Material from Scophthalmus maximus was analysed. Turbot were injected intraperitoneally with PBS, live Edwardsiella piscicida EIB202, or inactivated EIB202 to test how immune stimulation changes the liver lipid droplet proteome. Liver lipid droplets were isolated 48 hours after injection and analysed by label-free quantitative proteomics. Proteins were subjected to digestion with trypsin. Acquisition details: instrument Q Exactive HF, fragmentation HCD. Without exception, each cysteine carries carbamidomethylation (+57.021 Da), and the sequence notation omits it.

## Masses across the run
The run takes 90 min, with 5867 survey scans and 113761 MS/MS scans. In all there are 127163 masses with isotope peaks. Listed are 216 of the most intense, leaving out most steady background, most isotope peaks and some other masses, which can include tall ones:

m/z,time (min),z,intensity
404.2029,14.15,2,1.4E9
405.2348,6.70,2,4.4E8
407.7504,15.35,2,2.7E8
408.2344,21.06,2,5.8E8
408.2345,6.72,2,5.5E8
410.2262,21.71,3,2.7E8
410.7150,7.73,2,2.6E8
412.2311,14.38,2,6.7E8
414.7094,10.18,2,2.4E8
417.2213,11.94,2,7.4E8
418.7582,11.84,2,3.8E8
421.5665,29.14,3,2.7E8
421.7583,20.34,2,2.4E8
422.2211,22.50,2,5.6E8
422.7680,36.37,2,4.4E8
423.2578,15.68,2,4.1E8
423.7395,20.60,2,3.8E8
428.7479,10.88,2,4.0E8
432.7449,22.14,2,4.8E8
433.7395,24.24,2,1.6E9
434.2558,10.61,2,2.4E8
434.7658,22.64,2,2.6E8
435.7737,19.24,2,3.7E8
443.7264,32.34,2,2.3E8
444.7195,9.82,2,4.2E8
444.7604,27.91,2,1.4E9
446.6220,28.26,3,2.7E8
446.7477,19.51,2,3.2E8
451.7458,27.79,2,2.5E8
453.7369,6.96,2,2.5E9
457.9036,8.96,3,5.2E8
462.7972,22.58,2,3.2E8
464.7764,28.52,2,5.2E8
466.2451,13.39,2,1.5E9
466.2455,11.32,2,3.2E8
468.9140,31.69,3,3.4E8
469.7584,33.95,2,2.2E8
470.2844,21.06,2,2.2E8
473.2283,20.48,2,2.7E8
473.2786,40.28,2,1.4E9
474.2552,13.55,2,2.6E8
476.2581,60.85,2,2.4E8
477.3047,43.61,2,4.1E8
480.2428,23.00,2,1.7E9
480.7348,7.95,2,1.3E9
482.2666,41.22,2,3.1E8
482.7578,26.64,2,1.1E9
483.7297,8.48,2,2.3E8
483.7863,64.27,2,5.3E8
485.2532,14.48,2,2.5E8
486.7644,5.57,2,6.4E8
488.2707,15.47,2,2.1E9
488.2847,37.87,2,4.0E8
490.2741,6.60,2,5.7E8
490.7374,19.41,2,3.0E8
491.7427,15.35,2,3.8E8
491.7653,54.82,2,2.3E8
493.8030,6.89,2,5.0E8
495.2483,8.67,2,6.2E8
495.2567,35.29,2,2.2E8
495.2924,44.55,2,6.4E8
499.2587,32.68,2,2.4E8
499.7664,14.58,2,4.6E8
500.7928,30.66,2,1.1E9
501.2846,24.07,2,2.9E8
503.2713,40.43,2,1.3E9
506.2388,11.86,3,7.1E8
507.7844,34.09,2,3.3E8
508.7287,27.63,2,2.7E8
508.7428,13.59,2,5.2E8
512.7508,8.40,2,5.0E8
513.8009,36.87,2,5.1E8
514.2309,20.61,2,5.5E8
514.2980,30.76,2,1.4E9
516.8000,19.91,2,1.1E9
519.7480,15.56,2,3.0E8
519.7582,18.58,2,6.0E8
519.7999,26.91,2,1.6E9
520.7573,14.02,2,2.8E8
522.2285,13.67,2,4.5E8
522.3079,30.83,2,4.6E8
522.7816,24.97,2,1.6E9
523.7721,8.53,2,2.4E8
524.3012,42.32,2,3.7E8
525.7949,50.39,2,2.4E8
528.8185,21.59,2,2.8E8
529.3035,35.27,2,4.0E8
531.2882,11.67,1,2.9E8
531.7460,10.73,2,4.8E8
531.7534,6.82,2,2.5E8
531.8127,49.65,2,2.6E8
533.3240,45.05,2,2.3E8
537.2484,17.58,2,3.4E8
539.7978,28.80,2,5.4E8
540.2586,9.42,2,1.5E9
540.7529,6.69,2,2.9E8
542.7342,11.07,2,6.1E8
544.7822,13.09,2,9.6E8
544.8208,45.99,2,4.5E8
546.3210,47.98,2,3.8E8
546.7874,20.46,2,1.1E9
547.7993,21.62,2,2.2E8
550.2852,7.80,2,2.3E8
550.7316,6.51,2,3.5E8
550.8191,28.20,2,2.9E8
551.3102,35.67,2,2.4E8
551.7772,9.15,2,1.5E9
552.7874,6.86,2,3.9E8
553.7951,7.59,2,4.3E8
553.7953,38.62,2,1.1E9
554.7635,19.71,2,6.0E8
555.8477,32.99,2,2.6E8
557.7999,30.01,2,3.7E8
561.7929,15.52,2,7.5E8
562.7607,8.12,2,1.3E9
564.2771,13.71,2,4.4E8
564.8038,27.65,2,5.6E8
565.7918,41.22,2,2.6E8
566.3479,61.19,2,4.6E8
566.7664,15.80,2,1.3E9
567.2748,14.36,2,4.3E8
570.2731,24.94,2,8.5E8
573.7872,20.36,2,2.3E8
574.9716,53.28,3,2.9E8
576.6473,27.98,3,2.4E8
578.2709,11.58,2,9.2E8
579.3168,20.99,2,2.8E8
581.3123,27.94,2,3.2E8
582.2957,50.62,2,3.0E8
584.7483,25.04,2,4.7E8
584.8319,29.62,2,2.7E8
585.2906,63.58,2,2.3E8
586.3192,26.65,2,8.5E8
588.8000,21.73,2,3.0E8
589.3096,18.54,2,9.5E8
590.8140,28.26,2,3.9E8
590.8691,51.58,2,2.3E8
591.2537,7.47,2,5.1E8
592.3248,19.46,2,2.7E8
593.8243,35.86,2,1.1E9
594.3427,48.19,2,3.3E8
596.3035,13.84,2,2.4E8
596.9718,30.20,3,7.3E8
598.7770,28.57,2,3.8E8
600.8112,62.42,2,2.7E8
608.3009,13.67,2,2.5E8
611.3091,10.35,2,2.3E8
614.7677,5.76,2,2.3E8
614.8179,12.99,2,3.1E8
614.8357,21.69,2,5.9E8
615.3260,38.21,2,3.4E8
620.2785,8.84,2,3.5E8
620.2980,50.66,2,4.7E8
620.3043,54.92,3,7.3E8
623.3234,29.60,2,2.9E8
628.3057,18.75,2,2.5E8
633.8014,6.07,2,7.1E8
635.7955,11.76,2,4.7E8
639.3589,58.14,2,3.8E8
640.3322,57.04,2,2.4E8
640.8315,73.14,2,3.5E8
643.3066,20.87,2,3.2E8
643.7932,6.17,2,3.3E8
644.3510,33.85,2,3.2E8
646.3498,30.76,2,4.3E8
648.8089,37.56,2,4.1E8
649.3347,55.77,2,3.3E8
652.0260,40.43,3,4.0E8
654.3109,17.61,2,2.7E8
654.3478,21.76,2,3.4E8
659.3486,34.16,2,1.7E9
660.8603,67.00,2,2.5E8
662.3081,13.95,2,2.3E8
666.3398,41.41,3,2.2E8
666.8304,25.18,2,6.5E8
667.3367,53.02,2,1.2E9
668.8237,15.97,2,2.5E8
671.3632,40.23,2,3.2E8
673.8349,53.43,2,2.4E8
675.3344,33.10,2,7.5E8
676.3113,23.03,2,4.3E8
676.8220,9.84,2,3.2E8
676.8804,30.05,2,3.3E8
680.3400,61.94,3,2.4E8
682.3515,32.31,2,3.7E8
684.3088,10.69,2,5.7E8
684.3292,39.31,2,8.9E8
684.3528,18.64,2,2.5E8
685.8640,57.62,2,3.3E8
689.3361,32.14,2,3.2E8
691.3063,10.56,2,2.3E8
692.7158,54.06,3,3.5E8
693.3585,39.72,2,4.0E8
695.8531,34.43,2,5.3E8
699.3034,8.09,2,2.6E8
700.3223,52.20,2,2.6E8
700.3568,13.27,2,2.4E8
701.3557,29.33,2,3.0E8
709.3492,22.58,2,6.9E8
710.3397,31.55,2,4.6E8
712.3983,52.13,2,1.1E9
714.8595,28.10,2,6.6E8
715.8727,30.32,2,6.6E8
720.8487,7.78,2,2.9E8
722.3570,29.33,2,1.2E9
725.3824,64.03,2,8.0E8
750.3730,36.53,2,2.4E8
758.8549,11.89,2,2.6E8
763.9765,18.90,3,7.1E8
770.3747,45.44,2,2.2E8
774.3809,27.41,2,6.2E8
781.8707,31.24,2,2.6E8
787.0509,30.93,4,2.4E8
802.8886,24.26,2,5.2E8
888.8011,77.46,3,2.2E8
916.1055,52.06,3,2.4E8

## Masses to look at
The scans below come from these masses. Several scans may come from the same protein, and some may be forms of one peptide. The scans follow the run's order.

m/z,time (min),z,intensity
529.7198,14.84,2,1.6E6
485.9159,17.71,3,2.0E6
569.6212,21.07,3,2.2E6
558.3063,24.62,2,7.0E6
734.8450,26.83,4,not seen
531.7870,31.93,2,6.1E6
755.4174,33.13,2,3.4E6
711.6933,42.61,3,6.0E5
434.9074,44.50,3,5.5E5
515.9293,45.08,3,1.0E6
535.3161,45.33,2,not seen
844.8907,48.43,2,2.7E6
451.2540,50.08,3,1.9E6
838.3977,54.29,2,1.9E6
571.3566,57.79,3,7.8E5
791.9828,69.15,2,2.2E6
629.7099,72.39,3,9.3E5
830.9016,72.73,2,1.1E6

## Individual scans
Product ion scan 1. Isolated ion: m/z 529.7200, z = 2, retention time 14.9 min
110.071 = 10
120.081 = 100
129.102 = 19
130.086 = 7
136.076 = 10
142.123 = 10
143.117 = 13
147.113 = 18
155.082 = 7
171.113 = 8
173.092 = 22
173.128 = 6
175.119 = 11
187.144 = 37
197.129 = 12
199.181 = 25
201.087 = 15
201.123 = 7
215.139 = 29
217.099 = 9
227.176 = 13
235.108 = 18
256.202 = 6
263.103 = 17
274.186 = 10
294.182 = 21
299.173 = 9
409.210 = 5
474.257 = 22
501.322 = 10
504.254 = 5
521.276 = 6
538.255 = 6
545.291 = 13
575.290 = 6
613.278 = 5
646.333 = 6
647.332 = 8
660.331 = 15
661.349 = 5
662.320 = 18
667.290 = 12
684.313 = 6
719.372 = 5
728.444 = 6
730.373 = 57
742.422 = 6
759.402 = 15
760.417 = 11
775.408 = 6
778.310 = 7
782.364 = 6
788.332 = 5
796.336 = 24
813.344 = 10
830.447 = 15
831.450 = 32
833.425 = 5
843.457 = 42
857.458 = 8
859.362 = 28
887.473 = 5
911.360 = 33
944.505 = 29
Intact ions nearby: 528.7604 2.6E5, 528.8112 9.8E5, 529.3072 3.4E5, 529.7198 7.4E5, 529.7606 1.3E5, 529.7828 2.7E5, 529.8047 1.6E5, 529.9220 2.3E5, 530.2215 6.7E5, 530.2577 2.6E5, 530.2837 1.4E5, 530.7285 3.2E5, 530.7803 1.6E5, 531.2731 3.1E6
Assignment: FDEEEDFK (near certain)
From: Arginine--tRNA ligase, cytoplasmic (SMAX5B_001422, A0A2U9B714)
Annotation:
  147.113 y(1)+
  294.182 y(2)+
  409.210 y(3)+
  538.255 y(4)+
  667.290 y(5)+
  796.336 y(6)+
  911.360 y(7)+
  263.103 b(2)+
  129.102 y(1)-H2O+
  130.086 y(1)-NH3+
  235.108 a(2)+
  120.081 immonium F
Probable co-eluting peptide: ITIGQAPTEK (2+, m/z 529.29): b(2)+ 215.139, y(4)+ 474.257, y(5)+ 545.291, y(7)+ 730.373, y(8)+ 843.457, y(9)+ 944.505

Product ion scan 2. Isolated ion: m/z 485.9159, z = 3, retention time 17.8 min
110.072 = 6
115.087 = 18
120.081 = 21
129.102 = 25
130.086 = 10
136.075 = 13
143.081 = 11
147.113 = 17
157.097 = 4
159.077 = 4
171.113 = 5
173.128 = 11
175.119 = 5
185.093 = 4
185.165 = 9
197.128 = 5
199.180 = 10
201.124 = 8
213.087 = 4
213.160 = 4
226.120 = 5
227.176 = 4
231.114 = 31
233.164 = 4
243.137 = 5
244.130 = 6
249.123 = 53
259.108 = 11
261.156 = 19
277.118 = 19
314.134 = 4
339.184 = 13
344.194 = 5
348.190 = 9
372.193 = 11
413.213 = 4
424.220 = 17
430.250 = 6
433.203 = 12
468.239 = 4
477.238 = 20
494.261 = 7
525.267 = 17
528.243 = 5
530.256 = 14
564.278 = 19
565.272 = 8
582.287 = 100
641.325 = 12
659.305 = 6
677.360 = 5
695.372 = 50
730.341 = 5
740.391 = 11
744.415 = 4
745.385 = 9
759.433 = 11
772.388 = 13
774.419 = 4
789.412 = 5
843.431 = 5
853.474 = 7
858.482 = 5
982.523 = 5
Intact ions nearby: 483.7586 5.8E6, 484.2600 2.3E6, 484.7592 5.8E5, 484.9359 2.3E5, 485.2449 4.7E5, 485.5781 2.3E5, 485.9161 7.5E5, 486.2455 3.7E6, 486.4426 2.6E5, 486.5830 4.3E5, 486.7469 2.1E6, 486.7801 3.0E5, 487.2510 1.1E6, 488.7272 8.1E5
Assignment: AAETTELVLDHEK (very likely)
From: Arginine--tRNA ligase, cytoplasmic (SMAX5B_001422, A0A2U9B714)
Annotation:
  147.113 y(1)+
  413.213 y(3)+
  528.243 y(4)+
  641.325 y(5)+
  740.391 y(6)+
  853.474 y(7)+
  982.523 y(8)+
  143.081 b(2)+
  129.102 y(1)-H2O+
  130.086 y(1)-NH3+
  115.087 a(2)+
  244.130 a(3)+
  110.072 immonium H

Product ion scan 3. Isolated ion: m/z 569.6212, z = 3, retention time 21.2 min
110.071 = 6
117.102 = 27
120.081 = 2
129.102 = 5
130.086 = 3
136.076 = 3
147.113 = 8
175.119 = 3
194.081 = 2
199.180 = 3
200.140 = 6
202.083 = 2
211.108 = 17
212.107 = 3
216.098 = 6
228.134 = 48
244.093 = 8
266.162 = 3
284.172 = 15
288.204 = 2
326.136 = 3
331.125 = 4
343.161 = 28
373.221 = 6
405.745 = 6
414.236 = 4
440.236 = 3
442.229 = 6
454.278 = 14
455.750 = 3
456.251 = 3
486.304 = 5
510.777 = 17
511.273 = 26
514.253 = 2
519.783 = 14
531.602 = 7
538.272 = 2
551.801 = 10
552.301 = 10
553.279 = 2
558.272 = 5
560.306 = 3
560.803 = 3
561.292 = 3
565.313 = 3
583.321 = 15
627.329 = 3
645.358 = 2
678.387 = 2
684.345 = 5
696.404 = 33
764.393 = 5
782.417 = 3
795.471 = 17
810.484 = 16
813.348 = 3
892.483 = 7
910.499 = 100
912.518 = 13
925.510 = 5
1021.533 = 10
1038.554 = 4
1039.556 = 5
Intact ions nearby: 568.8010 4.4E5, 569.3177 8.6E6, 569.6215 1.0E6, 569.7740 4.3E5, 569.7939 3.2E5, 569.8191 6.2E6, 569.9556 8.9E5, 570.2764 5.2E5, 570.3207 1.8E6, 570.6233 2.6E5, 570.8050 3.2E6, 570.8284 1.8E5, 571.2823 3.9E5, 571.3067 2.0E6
Assignment: NPQNLSSSPHLDELR (very likely)
From: Arginine--tRNA ligase, cytoplasmic (SMAX5B_001422, A0A2U9B714)
Annotation:
  175.119 y(1)+
  288.204 y(2)+
  645.358 y(5)+
  782.417 y(6)+
  440.236 y(7)++
  627.329 y(11)++
  684.345 y(12)++
  110.071 immonium H
Probable co-eluting peptide: VQDVLEGLHK (2+, m/z 569.32): y(1)+ 147.113, b(2)+ 228.134, y(2)+ 284.172, b(3)+ 343.161, b(4)+ 442.229, y(4)+ 454.278, y(5)+ 583.321, y(6)+ 696.404, y(7)+ 795.471, y(8)+ 910.499, y(9)+ 1038.554

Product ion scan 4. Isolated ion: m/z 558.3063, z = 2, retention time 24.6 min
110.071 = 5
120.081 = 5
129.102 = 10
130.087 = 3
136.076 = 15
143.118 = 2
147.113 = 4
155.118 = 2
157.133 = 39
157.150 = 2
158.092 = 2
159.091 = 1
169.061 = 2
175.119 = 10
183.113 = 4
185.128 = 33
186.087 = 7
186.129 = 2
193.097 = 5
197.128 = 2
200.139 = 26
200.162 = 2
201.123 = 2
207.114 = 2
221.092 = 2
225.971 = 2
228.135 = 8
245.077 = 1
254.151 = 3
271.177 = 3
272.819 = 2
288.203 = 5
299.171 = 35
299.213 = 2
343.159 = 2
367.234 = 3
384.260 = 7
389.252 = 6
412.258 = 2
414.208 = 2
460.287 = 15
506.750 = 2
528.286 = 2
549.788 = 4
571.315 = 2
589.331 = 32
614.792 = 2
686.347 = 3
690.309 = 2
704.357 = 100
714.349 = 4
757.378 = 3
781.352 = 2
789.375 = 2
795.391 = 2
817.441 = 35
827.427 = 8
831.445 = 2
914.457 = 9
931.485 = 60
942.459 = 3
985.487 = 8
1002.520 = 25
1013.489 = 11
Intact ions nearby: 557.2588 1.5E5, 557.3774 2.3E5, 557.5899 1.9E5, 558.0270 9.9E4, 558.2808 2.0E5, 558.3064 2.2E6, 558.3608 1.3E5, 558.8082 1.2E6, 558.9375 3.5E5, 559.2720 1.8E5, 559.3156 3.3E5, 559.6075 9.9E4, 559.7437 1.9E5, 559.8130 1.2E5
Assignment: LANIDEATLR (near certain)
From: Arginine--tRNA ligase, cytoplasmic (SMAX5B_001422, A0A2U9B714)
Annotation:
  175.119 y(1)+
  288.203 y(2)+
  389.252 y(3)+
  460.287 y(4)+
  589.331 y(5)+
  704.357 y(6)+
  817.441 y(7)+
  931.485 y(8)+
  1002.520 y(9)+
  185.128 b(2)+
  299.171 b(3)+
  412.258 b(4)+
  158.092 y(1)-NH3+
  571.315 y(5)-H2O+
  686.347 y(6)-H2O+
  914.457 y(8)-NH3+
  985.487 y(9)-NH3+
  157.133 a(2)+
  271.177 a(3)+
  384.260 a(4)+
  549.788 parent-NH3++
  186.087 internal AN
  200.139 internal NI-CO
  228.135 internal NI
  245.077 internal DE
  343.159 internal NID

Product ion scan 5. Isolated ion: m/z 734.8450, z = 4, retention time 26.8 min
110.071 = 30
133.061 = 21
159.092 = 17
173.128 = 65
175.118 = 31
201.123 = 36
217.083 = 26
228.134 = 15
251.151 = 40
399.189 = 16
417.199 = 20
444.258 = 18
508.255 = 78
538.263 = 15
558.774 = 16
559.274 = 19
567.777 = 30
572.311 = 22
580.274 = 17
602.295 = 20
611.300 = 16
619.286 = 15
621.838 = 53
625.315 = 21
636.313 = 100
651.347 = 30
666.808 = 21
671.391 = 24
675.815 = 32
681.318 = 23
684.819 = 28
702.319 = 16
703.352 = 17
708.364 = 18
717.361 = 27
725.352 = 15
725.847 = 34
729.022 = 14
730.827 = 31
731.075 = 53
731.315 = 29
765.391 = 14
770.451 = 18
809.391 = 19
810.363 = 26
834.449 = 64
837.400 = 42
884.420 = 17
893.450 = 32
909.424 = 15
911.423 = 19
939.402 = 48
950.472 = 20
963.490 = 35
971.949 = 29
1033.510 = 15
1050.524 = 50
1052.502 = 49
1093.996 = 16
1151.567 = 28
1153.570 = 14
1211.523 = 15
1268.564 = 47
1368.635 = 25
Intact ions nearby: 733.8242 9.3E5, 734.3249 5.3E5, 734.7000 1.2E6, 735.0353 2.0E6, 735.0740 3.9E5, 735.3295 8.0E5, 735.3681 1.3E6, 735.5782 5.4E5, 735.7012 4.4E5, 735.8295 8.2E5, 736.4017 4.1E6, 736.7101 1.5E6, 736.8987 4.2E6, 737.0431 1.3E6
Assignment: no reliable match
Seems to contain ions of: SISEIEETGDNFK (2+, m/z 734.85): b(2)+ 201.123, b(4)+ 417.199, y(5)+ 580.274, y(6)+ 681.318, y(7)+ 810.363, y(8)+ 939.402, y(11)+ 1268.564

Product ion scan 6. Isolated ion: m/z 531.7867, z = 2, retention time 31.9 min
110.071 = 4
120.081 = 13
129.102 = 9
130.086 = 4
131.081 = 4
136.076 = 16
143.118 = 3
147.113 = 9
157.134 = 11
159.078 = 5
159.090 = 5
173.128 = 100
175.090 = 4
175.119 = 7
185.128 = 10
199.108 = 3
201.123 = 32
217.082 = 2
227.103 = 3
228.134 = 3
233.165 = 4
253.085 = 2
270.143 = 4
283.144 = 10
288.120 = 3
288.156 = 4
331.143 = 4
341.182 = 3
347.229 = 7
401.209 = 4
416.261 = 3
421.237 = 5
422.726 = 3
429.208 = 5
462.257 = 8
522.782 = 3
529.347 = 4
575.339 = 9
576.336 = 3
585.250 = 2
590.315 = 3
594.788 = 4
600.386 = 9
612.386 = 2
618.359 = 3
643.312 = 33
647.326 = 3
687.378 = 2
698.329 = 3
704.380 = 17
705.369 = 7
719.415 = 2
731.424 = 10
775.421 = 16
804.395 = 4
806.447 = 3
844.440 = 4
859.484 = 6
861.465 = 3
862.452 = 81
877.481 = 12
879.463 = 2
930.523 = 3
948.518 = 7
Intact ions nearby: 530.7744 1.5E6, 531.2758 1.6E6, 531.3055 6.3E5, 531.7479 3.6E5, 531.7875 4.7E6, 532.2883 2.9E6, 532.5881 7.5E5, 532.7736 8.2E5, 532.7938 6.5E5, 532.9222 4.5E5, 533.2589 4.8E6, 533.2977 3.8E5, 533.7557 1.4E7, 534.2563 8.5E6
Assignment: SLSAEIDSLK (near certain)
From: Arginine--tRNA ligase, cytoplasmic (SMAX5B_001422, A0A2U9B714)
Annotation:
  147.113 y(1)+
  347.229 y(3)+
  462.257 y(4)+
  575.339 y(5)+
  704.380 y(6)+
  775.421 y(7)+
  862.452 y(8)+
  201.123 b(2)+
  288.156 b(3)+
  129.102 y(1)-H2O+
  130.086 y(1)-NH3+
  844.440 y(8)-H2O+
  422.726 y(8)-H2O++
  270.143 b(3)-H2O+
  341.182 b(4)-H2O+
  698.329 b(7)-H2O+
  173.128 a(2)+
  522.782 parent-H2O++
  131.081 internal SA-CO
  159.078 internal SA
  288.120 internal SAE

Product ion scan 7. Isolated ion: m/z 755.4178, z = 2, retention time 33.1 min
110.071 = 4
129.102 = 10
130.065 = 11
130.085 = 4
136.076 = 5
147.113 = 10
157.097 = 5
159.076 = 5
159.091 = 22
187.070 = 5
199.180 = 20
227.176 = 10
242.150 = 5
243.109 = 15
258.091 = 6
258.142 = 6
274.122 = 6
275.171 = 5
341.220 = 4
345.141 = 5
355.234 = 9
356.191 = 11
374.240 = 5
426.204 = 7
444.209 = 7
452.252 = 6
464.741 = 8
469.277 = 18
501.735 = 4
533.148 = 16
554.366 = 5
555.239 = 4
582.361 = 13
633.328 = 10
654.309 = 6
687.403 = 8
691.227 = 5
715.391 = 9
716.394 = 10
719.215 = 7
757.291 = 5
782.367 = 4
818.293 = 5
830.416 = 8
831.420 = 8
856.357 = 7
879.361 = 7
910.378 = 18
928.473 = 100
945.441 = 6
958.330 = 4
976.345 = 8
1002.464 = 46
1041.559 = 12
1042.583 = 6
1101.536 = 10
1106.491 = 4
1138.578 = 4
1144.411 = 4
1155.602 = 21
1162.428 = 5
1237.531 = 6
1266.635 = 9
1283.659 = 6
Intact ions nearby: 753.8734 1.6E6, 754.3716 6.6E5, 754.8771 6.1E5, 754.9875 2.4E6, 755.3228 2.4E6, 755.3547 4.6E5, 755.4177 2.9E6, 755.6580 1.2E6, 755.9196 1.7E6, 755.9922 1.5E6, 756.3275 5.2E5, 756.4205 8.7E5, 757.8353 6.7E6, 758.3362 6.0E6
Assignment: IIQNLPDNDLVQK (near certain)
From: Arginine--tRNA ligase, cytoplasmic (SMAX5B_001422, A0A2U9B714)
Annotation:
  147.113 y(1)+
  275.171 y(2)+
  374.240 y(3)+
  716.394 y(6)+
  831.420 y(7)+
  928.473 y(8)+
  464.741 y(8)++
  1041.559 y(9)+
  1155.602 y(10)+
  1283.659 y(11)+
  227.176 b(2)+
  355.234 b(3)+
  469.277 b(4)+
  582.361 b(5)+
  129.102 y(1)-H2O+
  130.085 y(1)-NH3+
  258.142 y(2)-NH3+
  1138.578 y(10)-NH3+
  1266.635 y(11)-NH3+
  633.328 y(11)-H2O++
  452.252 b(4)-NH3+
  199.180 a(2)+
  554.366 a(5)+
  242.150 internal IQ
  243.109 internal QN
  341.220 internal LVQ
  356.191 internal IQN
  555.239 internal PDNDL
  654.309 internal PDNDLV
Probable co-eluting peptide: VGTGEPCCDWVGDDGAGHFVK (3+, m/z 754.99): b(2)+ 157.097, b(5)+ 444.209, y(7)+ 715.391, y(8)+ 830.416, y(9)+ 945.441, b(9)+ 976.345, y(10)+ 1002.464, y(11)+ 1101.536, b(10)+ 1162.428

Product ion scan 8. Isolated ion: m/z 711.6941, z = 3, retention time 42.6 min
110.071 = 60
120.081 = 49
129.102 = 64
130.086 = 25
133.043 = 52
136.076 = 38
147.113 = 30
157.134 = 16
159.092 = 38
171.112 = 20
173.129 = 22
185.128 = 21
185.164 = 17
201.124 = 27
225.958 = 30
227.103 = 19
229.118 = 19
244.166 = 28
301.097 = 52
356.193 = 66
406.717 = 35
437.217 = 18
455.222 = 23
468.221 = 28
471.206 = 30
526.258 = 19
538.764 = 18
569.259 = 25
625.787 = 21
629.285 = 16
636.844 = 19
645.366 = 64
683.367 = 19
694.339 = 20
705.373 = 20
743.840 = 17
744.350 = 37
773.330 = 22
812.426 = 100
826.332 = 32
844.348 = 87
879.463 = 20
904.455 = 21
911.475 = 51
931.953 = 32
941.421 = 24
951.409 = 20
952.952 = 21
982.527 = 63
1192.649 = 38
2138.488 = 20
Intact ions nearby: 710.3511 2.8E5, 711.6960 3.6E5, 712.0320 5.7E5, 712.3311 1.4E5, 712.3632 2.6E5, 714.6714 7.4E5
Assignment: ASCPELDAPPLAVTPNQQPK (very likely)
From: Arginine--tRNA ligase, cytoplasmic (SMAX5B_001422, A0A2U9B714)
Annotation:
  147.113 y(1)+
  244.166 y(2)+
  356.193 y(6)++
  812.426 y(7)+
  406.717 y(7)++
  982.527 y(9)+
  645.366 y(12)++
  844.348 b(8)+
  129.102 y(1)-H2O+
  130.086 y(1)-NH3+
  636.844 y(12)-NH3++
  301.097 b(3)-H2O+
  826.332 b(8)-H2O+
  157.134 internal LA-CO
  171.112 internal AV
  173.129 internal VT-CO
  185.128 internal LA
  201.124 internal VT
  227.103 internal PE
  229.118 internal LD
  468.221 internal PNQQ
  133.043 immonium C(cam)

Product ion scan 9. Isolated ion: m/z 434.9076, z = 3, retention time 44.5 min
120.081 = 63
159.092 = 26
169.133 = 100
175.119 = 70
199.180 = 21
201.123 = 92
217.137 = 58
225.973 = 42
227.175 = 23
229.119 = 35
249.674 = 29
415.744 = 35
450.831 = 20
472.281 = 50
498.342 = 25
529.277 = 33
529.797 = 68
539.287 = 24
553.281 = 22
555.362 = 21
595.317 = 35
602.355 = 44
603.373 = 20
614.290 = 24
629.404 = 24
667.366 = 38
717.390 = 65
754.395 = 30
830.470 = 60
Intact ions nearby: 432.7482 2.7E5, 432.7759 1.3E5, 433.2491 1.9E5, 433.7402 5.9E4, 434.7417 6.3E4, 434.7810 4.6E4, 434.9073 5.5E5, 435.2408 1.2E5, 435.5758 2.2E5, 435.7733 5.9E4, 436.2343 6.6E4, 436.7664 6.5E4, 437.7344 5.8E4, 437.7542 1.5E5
Assignment: LMDLLDEGLKR (near certain)
From: Arginine--tRNA ligase, cytoplasmic (SMAX5B_001422, A0A2U9B714)
Annotation:
  175.119 y(1)+
  602.355 y(5)+
  717.390 y(6)+
  830.470 y(7)+
  415.744 y(7)++
  472.281 y(8)++
  529.797 y(9)++
  595.317 y(10)++
  217.137 a(2)+
  199.180 internal LL-CO
  201.123 internal DL-CO
  227.175 internal LL
  229.119 internal DL

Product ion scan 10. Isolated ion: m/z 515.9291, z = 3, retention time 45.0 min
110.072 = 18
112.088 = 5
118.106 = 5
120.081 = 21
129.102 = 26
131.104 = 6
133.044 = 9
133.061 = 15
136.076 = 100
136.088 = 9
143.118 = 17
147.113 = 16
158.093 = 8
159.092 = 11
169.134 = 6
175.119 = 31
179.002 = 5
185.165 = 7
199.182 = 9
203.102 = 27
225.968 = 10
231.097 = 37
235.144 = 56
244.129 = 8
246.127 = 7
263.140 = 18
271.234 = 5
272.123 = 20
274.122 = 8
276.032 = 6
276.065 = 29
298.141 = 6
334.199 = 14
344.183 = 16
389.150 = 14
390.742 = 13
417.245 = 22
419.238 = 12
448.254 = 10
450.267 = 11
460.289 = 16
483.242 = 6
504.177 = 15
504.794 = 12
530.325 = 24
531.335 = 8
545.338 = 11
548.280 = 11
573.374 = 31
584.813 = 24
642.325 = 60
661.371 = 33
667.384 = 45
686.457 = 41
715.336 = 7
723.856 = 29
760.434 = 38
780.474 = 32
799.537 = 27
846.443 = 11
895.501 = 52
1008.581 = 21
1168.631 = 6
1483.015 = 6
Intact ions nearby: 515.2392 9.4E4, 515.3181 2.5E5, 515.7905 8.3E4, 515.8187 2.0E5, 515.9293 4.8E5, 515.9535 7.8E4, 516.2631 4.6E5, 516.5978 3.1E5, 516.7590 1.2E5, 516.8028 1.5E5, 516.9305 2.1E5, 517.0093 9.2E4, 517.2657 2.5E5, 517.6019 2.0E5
Assignment: VYDCLDIHIIER (near certain)
From: Arginine--tRNA ligase, cytoplasmic (SMAX5B_001422, A0A2U9B714)
Annotation:
  175.119 y(1)+
  417.245 y(3)+
  530.325 y(4)+
  667.384 y(5)+
  334.199 y(5)++
  780.474 y(6)+
  390.742 y(6)++
  895.501 y(7)+
  448.254 y(7)++
  1008.581 y(8)+
  504.794 y(8)++
  584.813 y(9)++
  642.325 y(10)++
  723.856 y(11)++
  263.140 b(2)+
  158.093 y(1)-NH3+
  715.336 y(11)-NH3++
  235.144 a(2)+
  246.127 internal CL-CO
  274.122 internal CL
  276.065 internal DC
  389.150 internal DCL
  504.177 internal DCLD
  110.072 immonium H
  112.088 immonium R-NH3
  133.044 immonium C(cam)
  136.076 immonium Y
Probable co-eluting peptide: TEIIILATR (2+, m/z 515.32): b(2)+ 231.097, b(3)+ 344.183, y(4)+ 460.289, y(5)+ 573.374, y(6)+ 686.457, y(7)+ 799.537

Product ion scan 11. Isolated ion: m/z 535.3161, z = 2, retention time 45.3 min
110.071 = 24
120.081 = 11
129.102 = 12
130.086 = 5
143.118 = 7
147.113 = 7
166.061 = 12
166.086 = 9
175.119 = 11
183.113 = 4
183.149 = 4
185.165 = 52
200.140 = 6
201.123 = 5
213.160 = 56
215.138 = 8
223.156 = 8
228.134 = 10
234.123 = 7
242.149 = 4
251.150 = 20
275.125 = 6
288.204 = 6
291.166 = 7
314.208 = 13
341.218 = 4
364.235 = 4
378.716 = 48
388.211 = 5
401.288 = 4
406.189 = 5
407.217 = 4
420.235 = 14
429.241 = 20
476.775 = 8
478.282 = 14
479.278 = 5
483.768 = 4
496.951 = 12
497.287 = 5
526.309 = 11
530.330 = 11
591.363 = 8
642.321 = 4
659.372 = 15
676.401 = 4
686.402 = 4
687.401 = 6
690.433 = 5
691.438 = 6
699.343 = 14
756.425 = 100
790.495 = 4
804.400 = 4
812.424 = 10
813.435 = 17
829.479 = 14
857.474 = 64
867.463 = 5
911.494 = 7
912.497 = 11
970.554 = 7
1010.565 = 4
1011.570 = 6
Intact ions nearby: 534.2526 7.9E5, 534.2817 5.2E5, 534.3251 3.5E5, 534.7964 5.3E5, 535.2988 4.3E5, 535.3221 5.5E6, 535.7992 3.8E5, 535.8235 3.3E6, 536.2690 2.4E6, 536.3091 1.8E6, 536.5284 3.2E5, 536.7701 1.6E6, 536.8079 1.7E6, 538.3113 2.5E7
Assignment: VLTPEELIR (near certain)
From: Arginine--tRNA ligase, cytoplasmic (SMAX5B_001422, A0A2U9B714)
Annotation:
  175.119 y(1)+
  288.204 y(2)+
  401.288 y(3)+
  530.330 y(4)+
  659.372 y(5)+
  756.425 y(6)+
  378.716 y(6)++
  857.474 y(7)+
  429.241 y(7)++
  970.554 y(8)+
  213.160 b(2)+
  314.208 b(3)+
  420.235 y(7)-H2O++
  476.775 y(8)-H2O++
  185.165 a(2)+
  526.309 parent-H2O++
  215.138 internal LT

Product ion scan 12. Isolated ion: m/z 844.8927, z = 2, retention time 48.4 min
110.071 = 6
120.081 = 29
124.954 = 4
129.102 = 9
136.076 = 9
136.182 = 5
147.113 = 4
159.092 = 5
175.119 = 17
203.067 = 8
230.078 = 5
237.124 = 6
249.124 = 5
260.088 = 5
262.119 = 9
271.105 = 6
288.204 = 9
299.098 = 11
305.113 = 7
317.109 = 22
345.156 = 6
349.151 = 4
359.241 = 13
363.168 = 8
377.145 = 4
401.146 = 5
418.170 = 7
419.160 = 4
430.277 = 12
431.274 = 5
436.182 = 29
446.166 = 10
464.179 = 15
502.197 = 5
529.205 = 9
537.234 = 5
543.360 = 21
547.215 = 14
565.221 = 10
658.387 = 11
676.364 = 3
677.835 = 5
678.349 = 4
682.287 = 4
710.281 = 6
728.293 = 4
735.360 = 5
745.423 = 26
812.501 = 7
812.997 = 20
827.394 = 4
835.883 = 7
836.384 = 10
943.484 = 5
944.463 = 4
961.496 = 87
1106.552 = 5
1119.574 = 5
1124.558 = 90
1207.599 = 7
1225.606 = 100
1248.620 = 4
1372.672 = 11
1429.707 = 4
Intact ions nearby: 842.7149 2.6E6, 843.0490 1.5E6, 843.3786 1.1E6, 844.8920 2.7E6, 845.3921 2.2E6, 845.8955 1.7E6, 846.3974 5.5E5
Assignment: SDGGFTYDTSDLAALR (near certain)
From: Arginine--tRNA ligase, cytoplasmic (SMAX5B_001422, A0A2U9B714)
Annotation:
  175.119 y(1)+
  288.204 y(2)+
  359.241 y(3)+
  430.277 y(4)+
  543.360 y(5)+
  658.387 y(6)+
  745.423 y(7)+
  961.496 y(9)+
  1124.558 y(10)+
  1225.606 y(11)+
  1372.672 y(12)+
  1429.707 y(13)+
  203.067 b(2)+
  260.088 b(3)+
  317.109 b(4)+
  464.179 b(5)+
  565.221 b(6)+
  728.293 b(7)+
  943.484 y(9)-H2O+
  944.463 y(9)-NH3+
  1106.552 y(10)-H2O+
  1207.599 y(11)-H2O+
  677.835 y(12)-H2O++
  299.098 b(4)-H2O+
  446.166 b(5)-H2O+
  547.215 b(6)-H2O+
  710.281 b(7)-H2O+
  436.182 a(5)+
  537.234 a(6)+
  835.883 parent-H2O++
  836.384 parent-NH3++
  230.078 internal DGG
  249.124 internal FT
  262.119 internal GGF
  363.168 internal GGFT
  377.145 internal DGGF
  120.081 immonium F
  136.076 immonium Y

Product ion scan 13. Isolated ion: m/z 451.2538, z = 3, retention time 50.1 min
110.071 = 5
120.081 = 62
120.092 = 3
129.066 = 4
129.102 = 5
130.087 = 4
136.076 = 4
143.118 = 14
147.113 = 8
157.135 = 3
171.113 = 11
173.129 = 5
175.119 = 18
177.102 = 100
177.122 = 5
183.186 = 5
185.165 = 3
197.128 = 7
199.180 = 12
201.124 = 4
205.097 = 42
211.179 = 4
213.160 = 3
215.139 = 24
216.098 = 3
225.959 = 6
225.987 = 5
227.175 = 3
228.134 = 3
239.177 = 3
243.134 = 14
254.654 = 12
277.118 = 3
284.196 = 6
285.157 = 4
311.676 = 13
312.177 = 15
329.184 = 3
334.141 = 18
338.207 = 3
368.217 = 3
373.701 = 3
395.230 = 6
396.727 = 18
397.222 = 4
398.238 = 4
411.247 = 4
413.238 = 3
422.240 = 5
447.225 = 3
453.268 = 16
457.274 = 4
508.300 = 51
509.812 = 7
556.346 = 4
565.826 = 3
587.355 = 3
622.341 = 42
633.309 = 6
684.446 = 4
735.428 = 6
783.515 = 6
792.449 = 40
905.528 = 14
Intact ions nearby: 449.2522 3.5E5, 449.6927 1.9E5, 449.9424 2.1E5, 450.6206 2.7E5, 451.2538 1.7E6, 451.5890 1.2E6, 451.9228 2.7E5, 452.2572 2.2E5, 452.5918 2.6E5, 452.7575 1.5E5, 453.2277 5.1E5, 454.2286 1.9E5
Assignment: GFEILGLNPVHR (toss-up); or GFEILGINPVHR (toss-up)
The sequence fits with Ile and with Leu.
From: Arginine--tRNA ligase, cytoplasmic (SMAX5B_001422, A0A2U9B714)
Annotation (top candidate):
  175.119 y(1)+
  312.177 y(2)+
  411.247 y(3)+
  508.300 y(4)+
  254.654 y(4)++
  622.341 y(5)+
  311.676 y(5)++
  735.428 y(6)+
  368.217 y(6)++
  792.449 y(7)+
  396.727 y(7)++
  905.528 y(8)+
  453.268 y(8)++
  509.812 y(9)++
  205.097 b(2)+
  334.141 b(3)+
  447.225 b(4)+
  565.826 y(10)-NH3++
  177.102 a(2)+
  143.118 internal LG-CO
  171.113 internal LG
  197.128 internal PV
  199.180 internal IL-CO
  215.139 internal EI-CO
  227.175 internal IL
  228.134 internal LN
  243.134 internal EI
  277.118 internal FE
  284.196 internal ILG
  285.157 internal GLN
  398.238 internal LGLN
  413.238 internal EILG
  110.071 immonium H
  120.081 immonium F

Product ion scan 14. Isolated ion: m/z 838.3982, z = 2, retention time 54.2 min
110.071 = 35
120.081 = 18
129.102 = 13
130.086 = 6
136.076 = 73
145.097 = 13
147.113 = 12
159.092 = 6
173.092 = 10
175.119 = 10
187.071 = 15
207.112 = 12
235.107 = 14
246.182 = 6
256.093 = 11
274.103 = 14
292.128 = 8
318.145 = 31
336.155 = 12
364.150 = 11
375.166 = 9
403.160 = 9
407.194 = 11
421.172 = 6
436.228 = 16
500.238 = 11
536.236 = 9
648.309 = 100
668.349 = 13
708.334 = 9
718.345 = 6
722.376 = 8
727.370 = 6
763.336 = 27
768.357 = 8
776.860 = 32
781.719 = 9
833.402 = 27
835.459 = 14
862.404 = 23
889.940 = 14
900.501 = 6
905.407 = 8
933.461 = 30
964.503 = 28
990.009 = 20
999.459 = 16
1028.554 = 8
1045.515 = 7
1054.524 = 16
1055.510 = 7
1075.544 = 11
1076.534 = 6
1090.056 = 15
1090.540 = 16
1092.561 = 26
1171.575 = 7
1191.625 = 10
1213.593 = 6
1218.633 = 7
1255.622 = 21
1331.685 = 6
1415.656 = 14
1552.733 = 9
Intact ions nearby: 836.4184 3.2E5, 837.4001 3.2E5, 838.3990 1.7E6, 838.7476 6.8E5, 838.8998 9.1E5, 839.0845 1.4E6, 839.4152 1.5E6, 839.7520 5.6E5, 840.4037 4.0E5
Assignment: GESFYQELM[Oxidation]TEVVK (near certain)
From: Arginine--tRNA ligase, cytoplasmic (SMAX5B_001422, A0A2U9B714)
Annotation:
  147.113 y(1)+
  246.182 y(2)+
  722.376 y(6)+
  835.459 y(7)+
  964.503 y(8)+
  1092.561 y(9)+
  1255.622 y(10)+
  187.071 b(2)+
  274.103 b(3)+
  421.172 b(4)+
  129.102 y(1)-H2O+
  130.086 y(1)-NH3+
  900.501 y(8)-CH4SO+
  1191.625 y(10)-CH4SO+
  256.093 b(3)-H2O+
  403.160 b(4)-H2O+
  364.150 internal ESF
  120.081 immonium F
  136.076 immonium Y
Probable co-eluting peptide: ATYAELSILHSDTLHVDPDNFR (3+, m/z 838.75): b(2)+ 173.092, y(1)+ 175.119, b(3)+ 336.155, b(4)+ 407.194, y(3)+ 436.228, b(5)+ 536.236, y(5)+ 648.309, y(6)+ 763.336, y(7)+ 862.404, y(8)+ 999.459, y(10)+ 1213.593, y(12)+ 1415.656

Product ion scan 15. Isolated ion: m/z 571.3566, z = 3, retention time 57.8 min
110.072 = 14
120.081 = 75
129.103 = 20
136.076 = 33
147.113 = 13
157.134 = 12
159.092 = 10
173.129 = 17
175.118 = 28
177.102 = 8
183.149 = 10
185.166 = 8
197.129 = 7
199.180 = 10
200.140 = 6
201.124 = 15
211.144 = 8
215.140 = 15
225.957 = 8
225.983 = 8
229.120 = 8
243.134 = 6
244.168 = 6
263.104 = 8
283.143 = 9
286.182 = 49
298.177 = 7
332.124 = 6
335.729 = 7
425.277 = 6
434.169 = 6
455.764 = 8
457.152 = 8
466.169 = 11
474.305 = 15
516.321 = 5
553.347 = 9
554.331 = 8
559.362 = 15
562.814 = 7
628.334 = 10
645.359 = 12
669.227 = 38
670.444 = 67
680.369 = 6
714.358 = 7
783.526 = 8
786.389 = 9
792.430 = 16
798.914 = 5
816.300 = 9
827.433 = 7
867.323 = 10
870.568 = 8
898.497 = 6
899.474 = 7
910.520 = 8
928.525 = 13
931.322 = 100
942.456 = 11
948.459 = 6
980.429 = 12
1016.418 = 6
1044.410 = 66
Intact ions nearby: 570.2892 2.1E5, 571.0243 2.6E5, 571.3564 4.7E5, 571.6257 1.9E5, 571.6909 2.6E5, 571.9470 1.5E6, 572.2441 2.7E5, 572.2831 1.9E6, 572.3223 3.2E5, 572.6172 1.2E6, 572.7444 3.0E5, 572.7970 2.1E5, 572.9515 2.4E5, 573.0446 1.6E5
Assignment: KIVFAPGQSIPLTIVK isolated at M+1 (very likely)
From: Arginine--tRNA ligase, cytoplasmic (SMAX5B_001422, A0A2U9B714)
Annotation:
  147.113 y(1)+
  670.444 y(6)+
  335.729 y(6)++
  783.526 y(7)+
  870.568 y(8)+
  559.362 b(5)+
  928.525 b(9)+
  129.103 y(1)-H2O+
  910.520 b(9)-H2O+
  455.764 b(9)-H2O++
  283.143 internal PGQ
  298.177 internal SIP
  425.277 internal IPLT
  120.081 immonium F

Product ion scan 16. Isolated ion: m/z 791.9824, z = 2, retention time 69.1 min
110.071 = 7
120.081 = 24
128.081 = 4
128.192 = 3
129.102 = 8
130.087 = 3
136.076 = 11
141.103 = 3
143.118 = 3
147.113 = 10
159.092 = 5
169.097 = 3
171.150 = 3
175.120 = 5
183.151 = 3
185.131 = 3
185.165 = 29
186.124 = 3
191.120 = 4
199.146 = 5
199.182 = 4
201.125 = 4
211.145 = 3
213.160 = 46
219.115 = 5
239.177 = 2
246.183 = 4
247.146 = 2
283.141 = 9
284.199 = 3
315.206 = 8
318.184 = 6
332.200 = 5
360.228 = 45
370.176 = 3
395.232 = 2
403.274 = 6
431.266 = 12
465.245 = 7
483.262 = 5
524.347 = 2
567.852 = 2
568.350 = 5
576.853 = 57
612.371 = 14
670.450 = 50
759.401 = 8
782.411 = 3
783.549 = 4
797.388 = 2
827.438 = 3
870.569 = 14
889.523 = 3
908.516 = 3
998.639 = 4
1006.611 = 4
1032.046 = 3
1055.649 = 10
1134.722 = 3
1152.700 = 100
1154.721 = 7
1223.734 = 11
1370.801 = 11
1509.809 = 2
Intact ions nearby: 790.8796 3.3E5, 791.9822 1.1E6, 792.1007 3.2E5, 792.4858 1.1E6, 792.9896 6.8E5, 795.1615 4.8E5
Assignment: IVFAPGQSIPLTIVK (near certain)
From: Arginine--tRNA ligase, cytoplasmic (SMAX5B_001422, A0A2U9B714)
Annotation:
  147.113 y(1)+
  246.183 y(2)+
  670.450 y(6)+
  870.569 y(8)+
  1055.649 y(10)+
  1152.700 y(11)+
  576.853 y(11)++
  1223.734 y(12)+
  612.371 y(12)++
  1370.801 y(13)+
  213.160 b(2)+
  360.228 b(3)+
  431.266 b(4)+
  129.102 y(1)-H2O+
  130.087 y(1)-NH3+
  567.852 y(11)-H2O++
  782.411 b(8)-H2O+
  185.165 a(2)+
  141.103 internal AP-CO
  169.097 internal AP
  183.151 internal IP-CO
  191.120 internal FA-CO
  201.125 internal SI
  211.145 internal IP
  219.115 internal FA
  247.146 internal VF
  283.141 internal PGQ
  318.184 internal VFA
  524.347 internal PLTIV
  120.081 immonium F

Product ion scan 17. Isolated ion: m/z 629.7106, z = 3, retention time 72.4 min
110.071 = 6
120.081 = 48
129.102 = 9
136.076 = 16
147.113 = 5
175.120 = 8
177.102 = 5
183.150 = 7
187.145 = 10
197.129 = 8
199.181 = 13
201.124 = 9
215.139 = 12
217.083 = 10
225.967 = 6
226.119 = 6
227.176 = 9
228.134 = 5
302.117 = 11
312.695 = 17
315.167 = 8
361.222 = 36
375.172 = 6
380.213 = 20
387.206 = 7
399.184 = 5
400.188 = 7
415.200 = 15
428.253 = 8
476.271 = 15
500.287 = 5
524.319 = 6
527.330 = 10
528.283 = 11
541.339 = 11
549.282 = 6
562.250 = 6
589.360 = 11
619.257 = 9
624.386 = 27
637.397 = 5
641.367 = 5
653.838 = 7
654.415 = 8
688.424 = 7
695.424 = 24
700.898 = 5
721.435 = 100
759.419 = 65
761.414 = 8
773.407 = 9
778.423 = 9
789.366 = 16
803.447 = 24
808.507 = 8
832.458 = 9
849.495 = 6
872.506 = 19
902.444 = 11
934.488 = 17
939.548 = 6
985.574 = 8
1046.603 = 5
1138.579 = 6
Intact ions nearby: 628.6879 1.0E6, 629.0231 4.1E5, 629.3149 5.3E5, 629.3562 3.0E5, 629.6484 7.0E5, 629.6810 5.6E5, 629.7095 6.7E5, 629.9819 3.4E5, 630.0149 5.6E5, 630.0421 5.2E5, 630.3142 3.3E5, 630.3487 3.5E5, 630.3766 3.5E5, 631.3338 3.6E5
Assignment: LLSNLLIN[Deamidated]GVQPPPLAAR (very likely); or LLSNLLINGVQPPPLAAR isolated at M+1 (long shot)
A deamidated peptide is hard to tell from a heavier isotope of the unmodified one.
From: Arginine--tRNA ligase, cytoplasmic (SMAX5B_001422, A0A2U9B714)
Annotation (top candidate):
  175.120 y(1)+
  527.330 y(5)+
  624.386 y(6)+
  312.695 y(6)++
  721.435 y(7)+
  361.222 y(7)++
  849.495 y(8)+
  227.176 b(2)+
  428.253 b(4)+
  541.339 b(5)+
  654.415 b(6)+
  939.548 b(9)+
  832.458 y(8)-NH3+
  637.397 b(6)-NH3+
  199.181 a(2)+
  315.167 internal LSN

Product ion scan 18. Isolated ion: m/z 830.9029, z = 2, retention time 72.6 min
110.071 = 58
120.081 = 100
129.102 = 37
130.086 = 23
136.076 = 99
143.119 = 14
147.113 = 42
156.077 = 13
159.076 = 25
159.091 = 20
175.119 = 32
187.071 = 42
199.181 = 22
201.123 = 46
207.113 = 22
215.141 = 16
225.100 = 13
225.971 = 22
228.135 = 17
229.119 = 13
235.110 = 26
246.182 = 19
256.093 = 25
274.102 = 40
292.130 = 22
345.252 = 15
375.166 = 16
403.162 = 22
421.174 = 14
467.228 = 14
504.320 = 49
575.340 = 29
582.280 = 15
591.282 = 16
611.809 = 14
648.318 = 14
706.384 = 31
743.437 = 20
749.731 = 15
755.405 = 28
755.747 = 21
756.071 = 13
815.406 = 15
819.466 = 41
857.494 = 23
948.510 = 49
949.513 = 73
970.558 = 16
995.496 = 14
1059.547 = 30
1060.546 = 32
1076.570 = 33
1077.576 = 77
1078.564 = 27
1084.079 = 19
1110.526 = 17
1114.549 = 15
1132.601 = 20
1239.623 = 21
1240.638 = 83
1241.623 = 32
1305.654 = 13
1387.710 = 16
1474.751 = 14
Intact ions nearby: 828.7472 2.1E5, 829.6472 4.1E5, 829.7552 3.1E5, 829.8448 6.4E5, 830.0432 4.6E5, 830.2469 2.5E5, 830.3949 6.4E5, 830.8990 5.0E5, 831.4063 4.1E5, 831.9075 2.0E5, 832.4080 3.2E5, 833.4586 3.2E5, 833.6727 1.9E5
Assignment: GESFYQELMTEVVK isolated at M+1 (near certain)
From: Arginine--tRNA ligase, cytoplasmic (SMAX5B_001422, A0A2U9B714)
Annotation:
  147.113 y(1)+
  246.182 y(2)+
  345.252 y(3)+
  575.340 y(5)+
  706.384 y(6)+
  819.466 y(7)+
  948.510 y(8)+
  1076.570 y(9)+
  1239.623 y(10)+
  187.071 b(2)+
  274.102 b(3)+
  421.174 b(4)+
  129.102 y(1)-H2O+
  130.086 y(1)-NH3+
  1059.547 y(9)-NH3+
  611.809 y(10)-NH3++
  256.093 b(3)-H2O+
  403.162 b(4)-H2O+
  159.076 a(2)+
  120.081 immonium F
  136.076 immonium Y
  949.513 y(8)+ M+1
  1060.546 y(9)-NH3+ M+1
  1077.576 y(9)+ M+1

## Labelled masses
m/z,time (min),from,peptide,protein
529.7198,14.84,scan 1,FDEEEDFK,"Arginine--tRNA ligase, cytoplasmic (A0A2U9B714)"
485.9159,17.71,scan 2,AAETTELVLDHEK,"Arginine--tRNA ligase, cytoplasmic (A0A2U9B714)"
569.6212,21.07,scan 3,NPQNLSSSPHLDELR,"Arginine--tRNA ligase, cytoplasmic (A0A2U9B714)"
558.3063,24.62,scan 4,LANIDEATLR,"Arginine--tRNA ligase, cytoplasmic (A0A2U9B714)"
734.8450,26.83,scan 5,unassigned,-
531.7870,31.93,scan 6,SLSAEIDSLK,"Arginine--tRNA ligase, cytoplasmic (A0A2U9B714)"
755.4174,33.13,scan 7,IIQNLPDNDLVQK,"Arginine--tRNA ligase, cytoplasmic (A0A2U9B714)"
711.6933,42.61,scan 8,ASCPELDAPPLAVTPNQQPK,"Arginine--tRNA ligase, cytoplasmic (A0A2U9B714)"
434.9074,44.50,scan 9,LMDLLDEGLKR,"Arginine--tRNA ligase, cytoplasmic (A0A2U9B714)"
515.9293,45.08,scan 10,VYDCLDIHIIER,"Arginine--tRNA ligase, cytoplasmic (A0A2U9B714)"
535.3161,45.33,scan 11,VLTPEELIR,"Arginine--tRNA ligase, cytoplasmic (A0A2U9B714)"
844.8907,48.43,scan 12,SDGGFTYDTSDLAALR,"Arginine--tRNA ligase, cytoplasmic (A0A2U9B714)"
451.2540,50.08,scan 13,GFEILGLNPVHR (I or L uncertain),"Arginine--tRNA ligase, cytoplasmic (A0A2U9B714)"
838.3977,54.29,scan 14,GESFYQELM[Oxidation]TEVVK,"Arginine--tRNA ligase, cytoplasmic (A0A2U9B714)"
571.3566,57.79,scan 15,KIVFAPGQSIPLTIVK isolated at M+1,"Arginine--tRNA ligase, cytoplasmic (A0A2U9B714)"
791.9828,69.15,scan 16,IVFAPGQSIPLTIVK,"Arginine--tRNA ligase, cytoplasmic (A0A2U9B714)"
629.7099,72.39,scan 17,LLSNLLIN[Deamidated]GVQPPPLAAR,"Arginine--tRNA ligase, cytoplasmic (A0A2U9B714)"
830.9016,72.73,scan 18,GESFYQELMTEVVK isolated at M+1,"Arginine--tRNA ligase, cytoplasmic (A0A2U9B714)"

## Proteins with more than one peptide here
- Scans 1, 2, 3, 4, 6, 7, 8, 9, 10, 11, 12, 13, 14, 15, 16, 17 and 18: 16 peptides of Arginine--tRNA ligase, cytoplasmic (SMAX5B_001422, A0A2U9B714). These scans cover residues 21-45, 90-109, 141-153, 174-191, 280-287, 322-347, 362-393, 462-472, 485-493, 547-556, 558-570 and 648-659 of its 660 residues.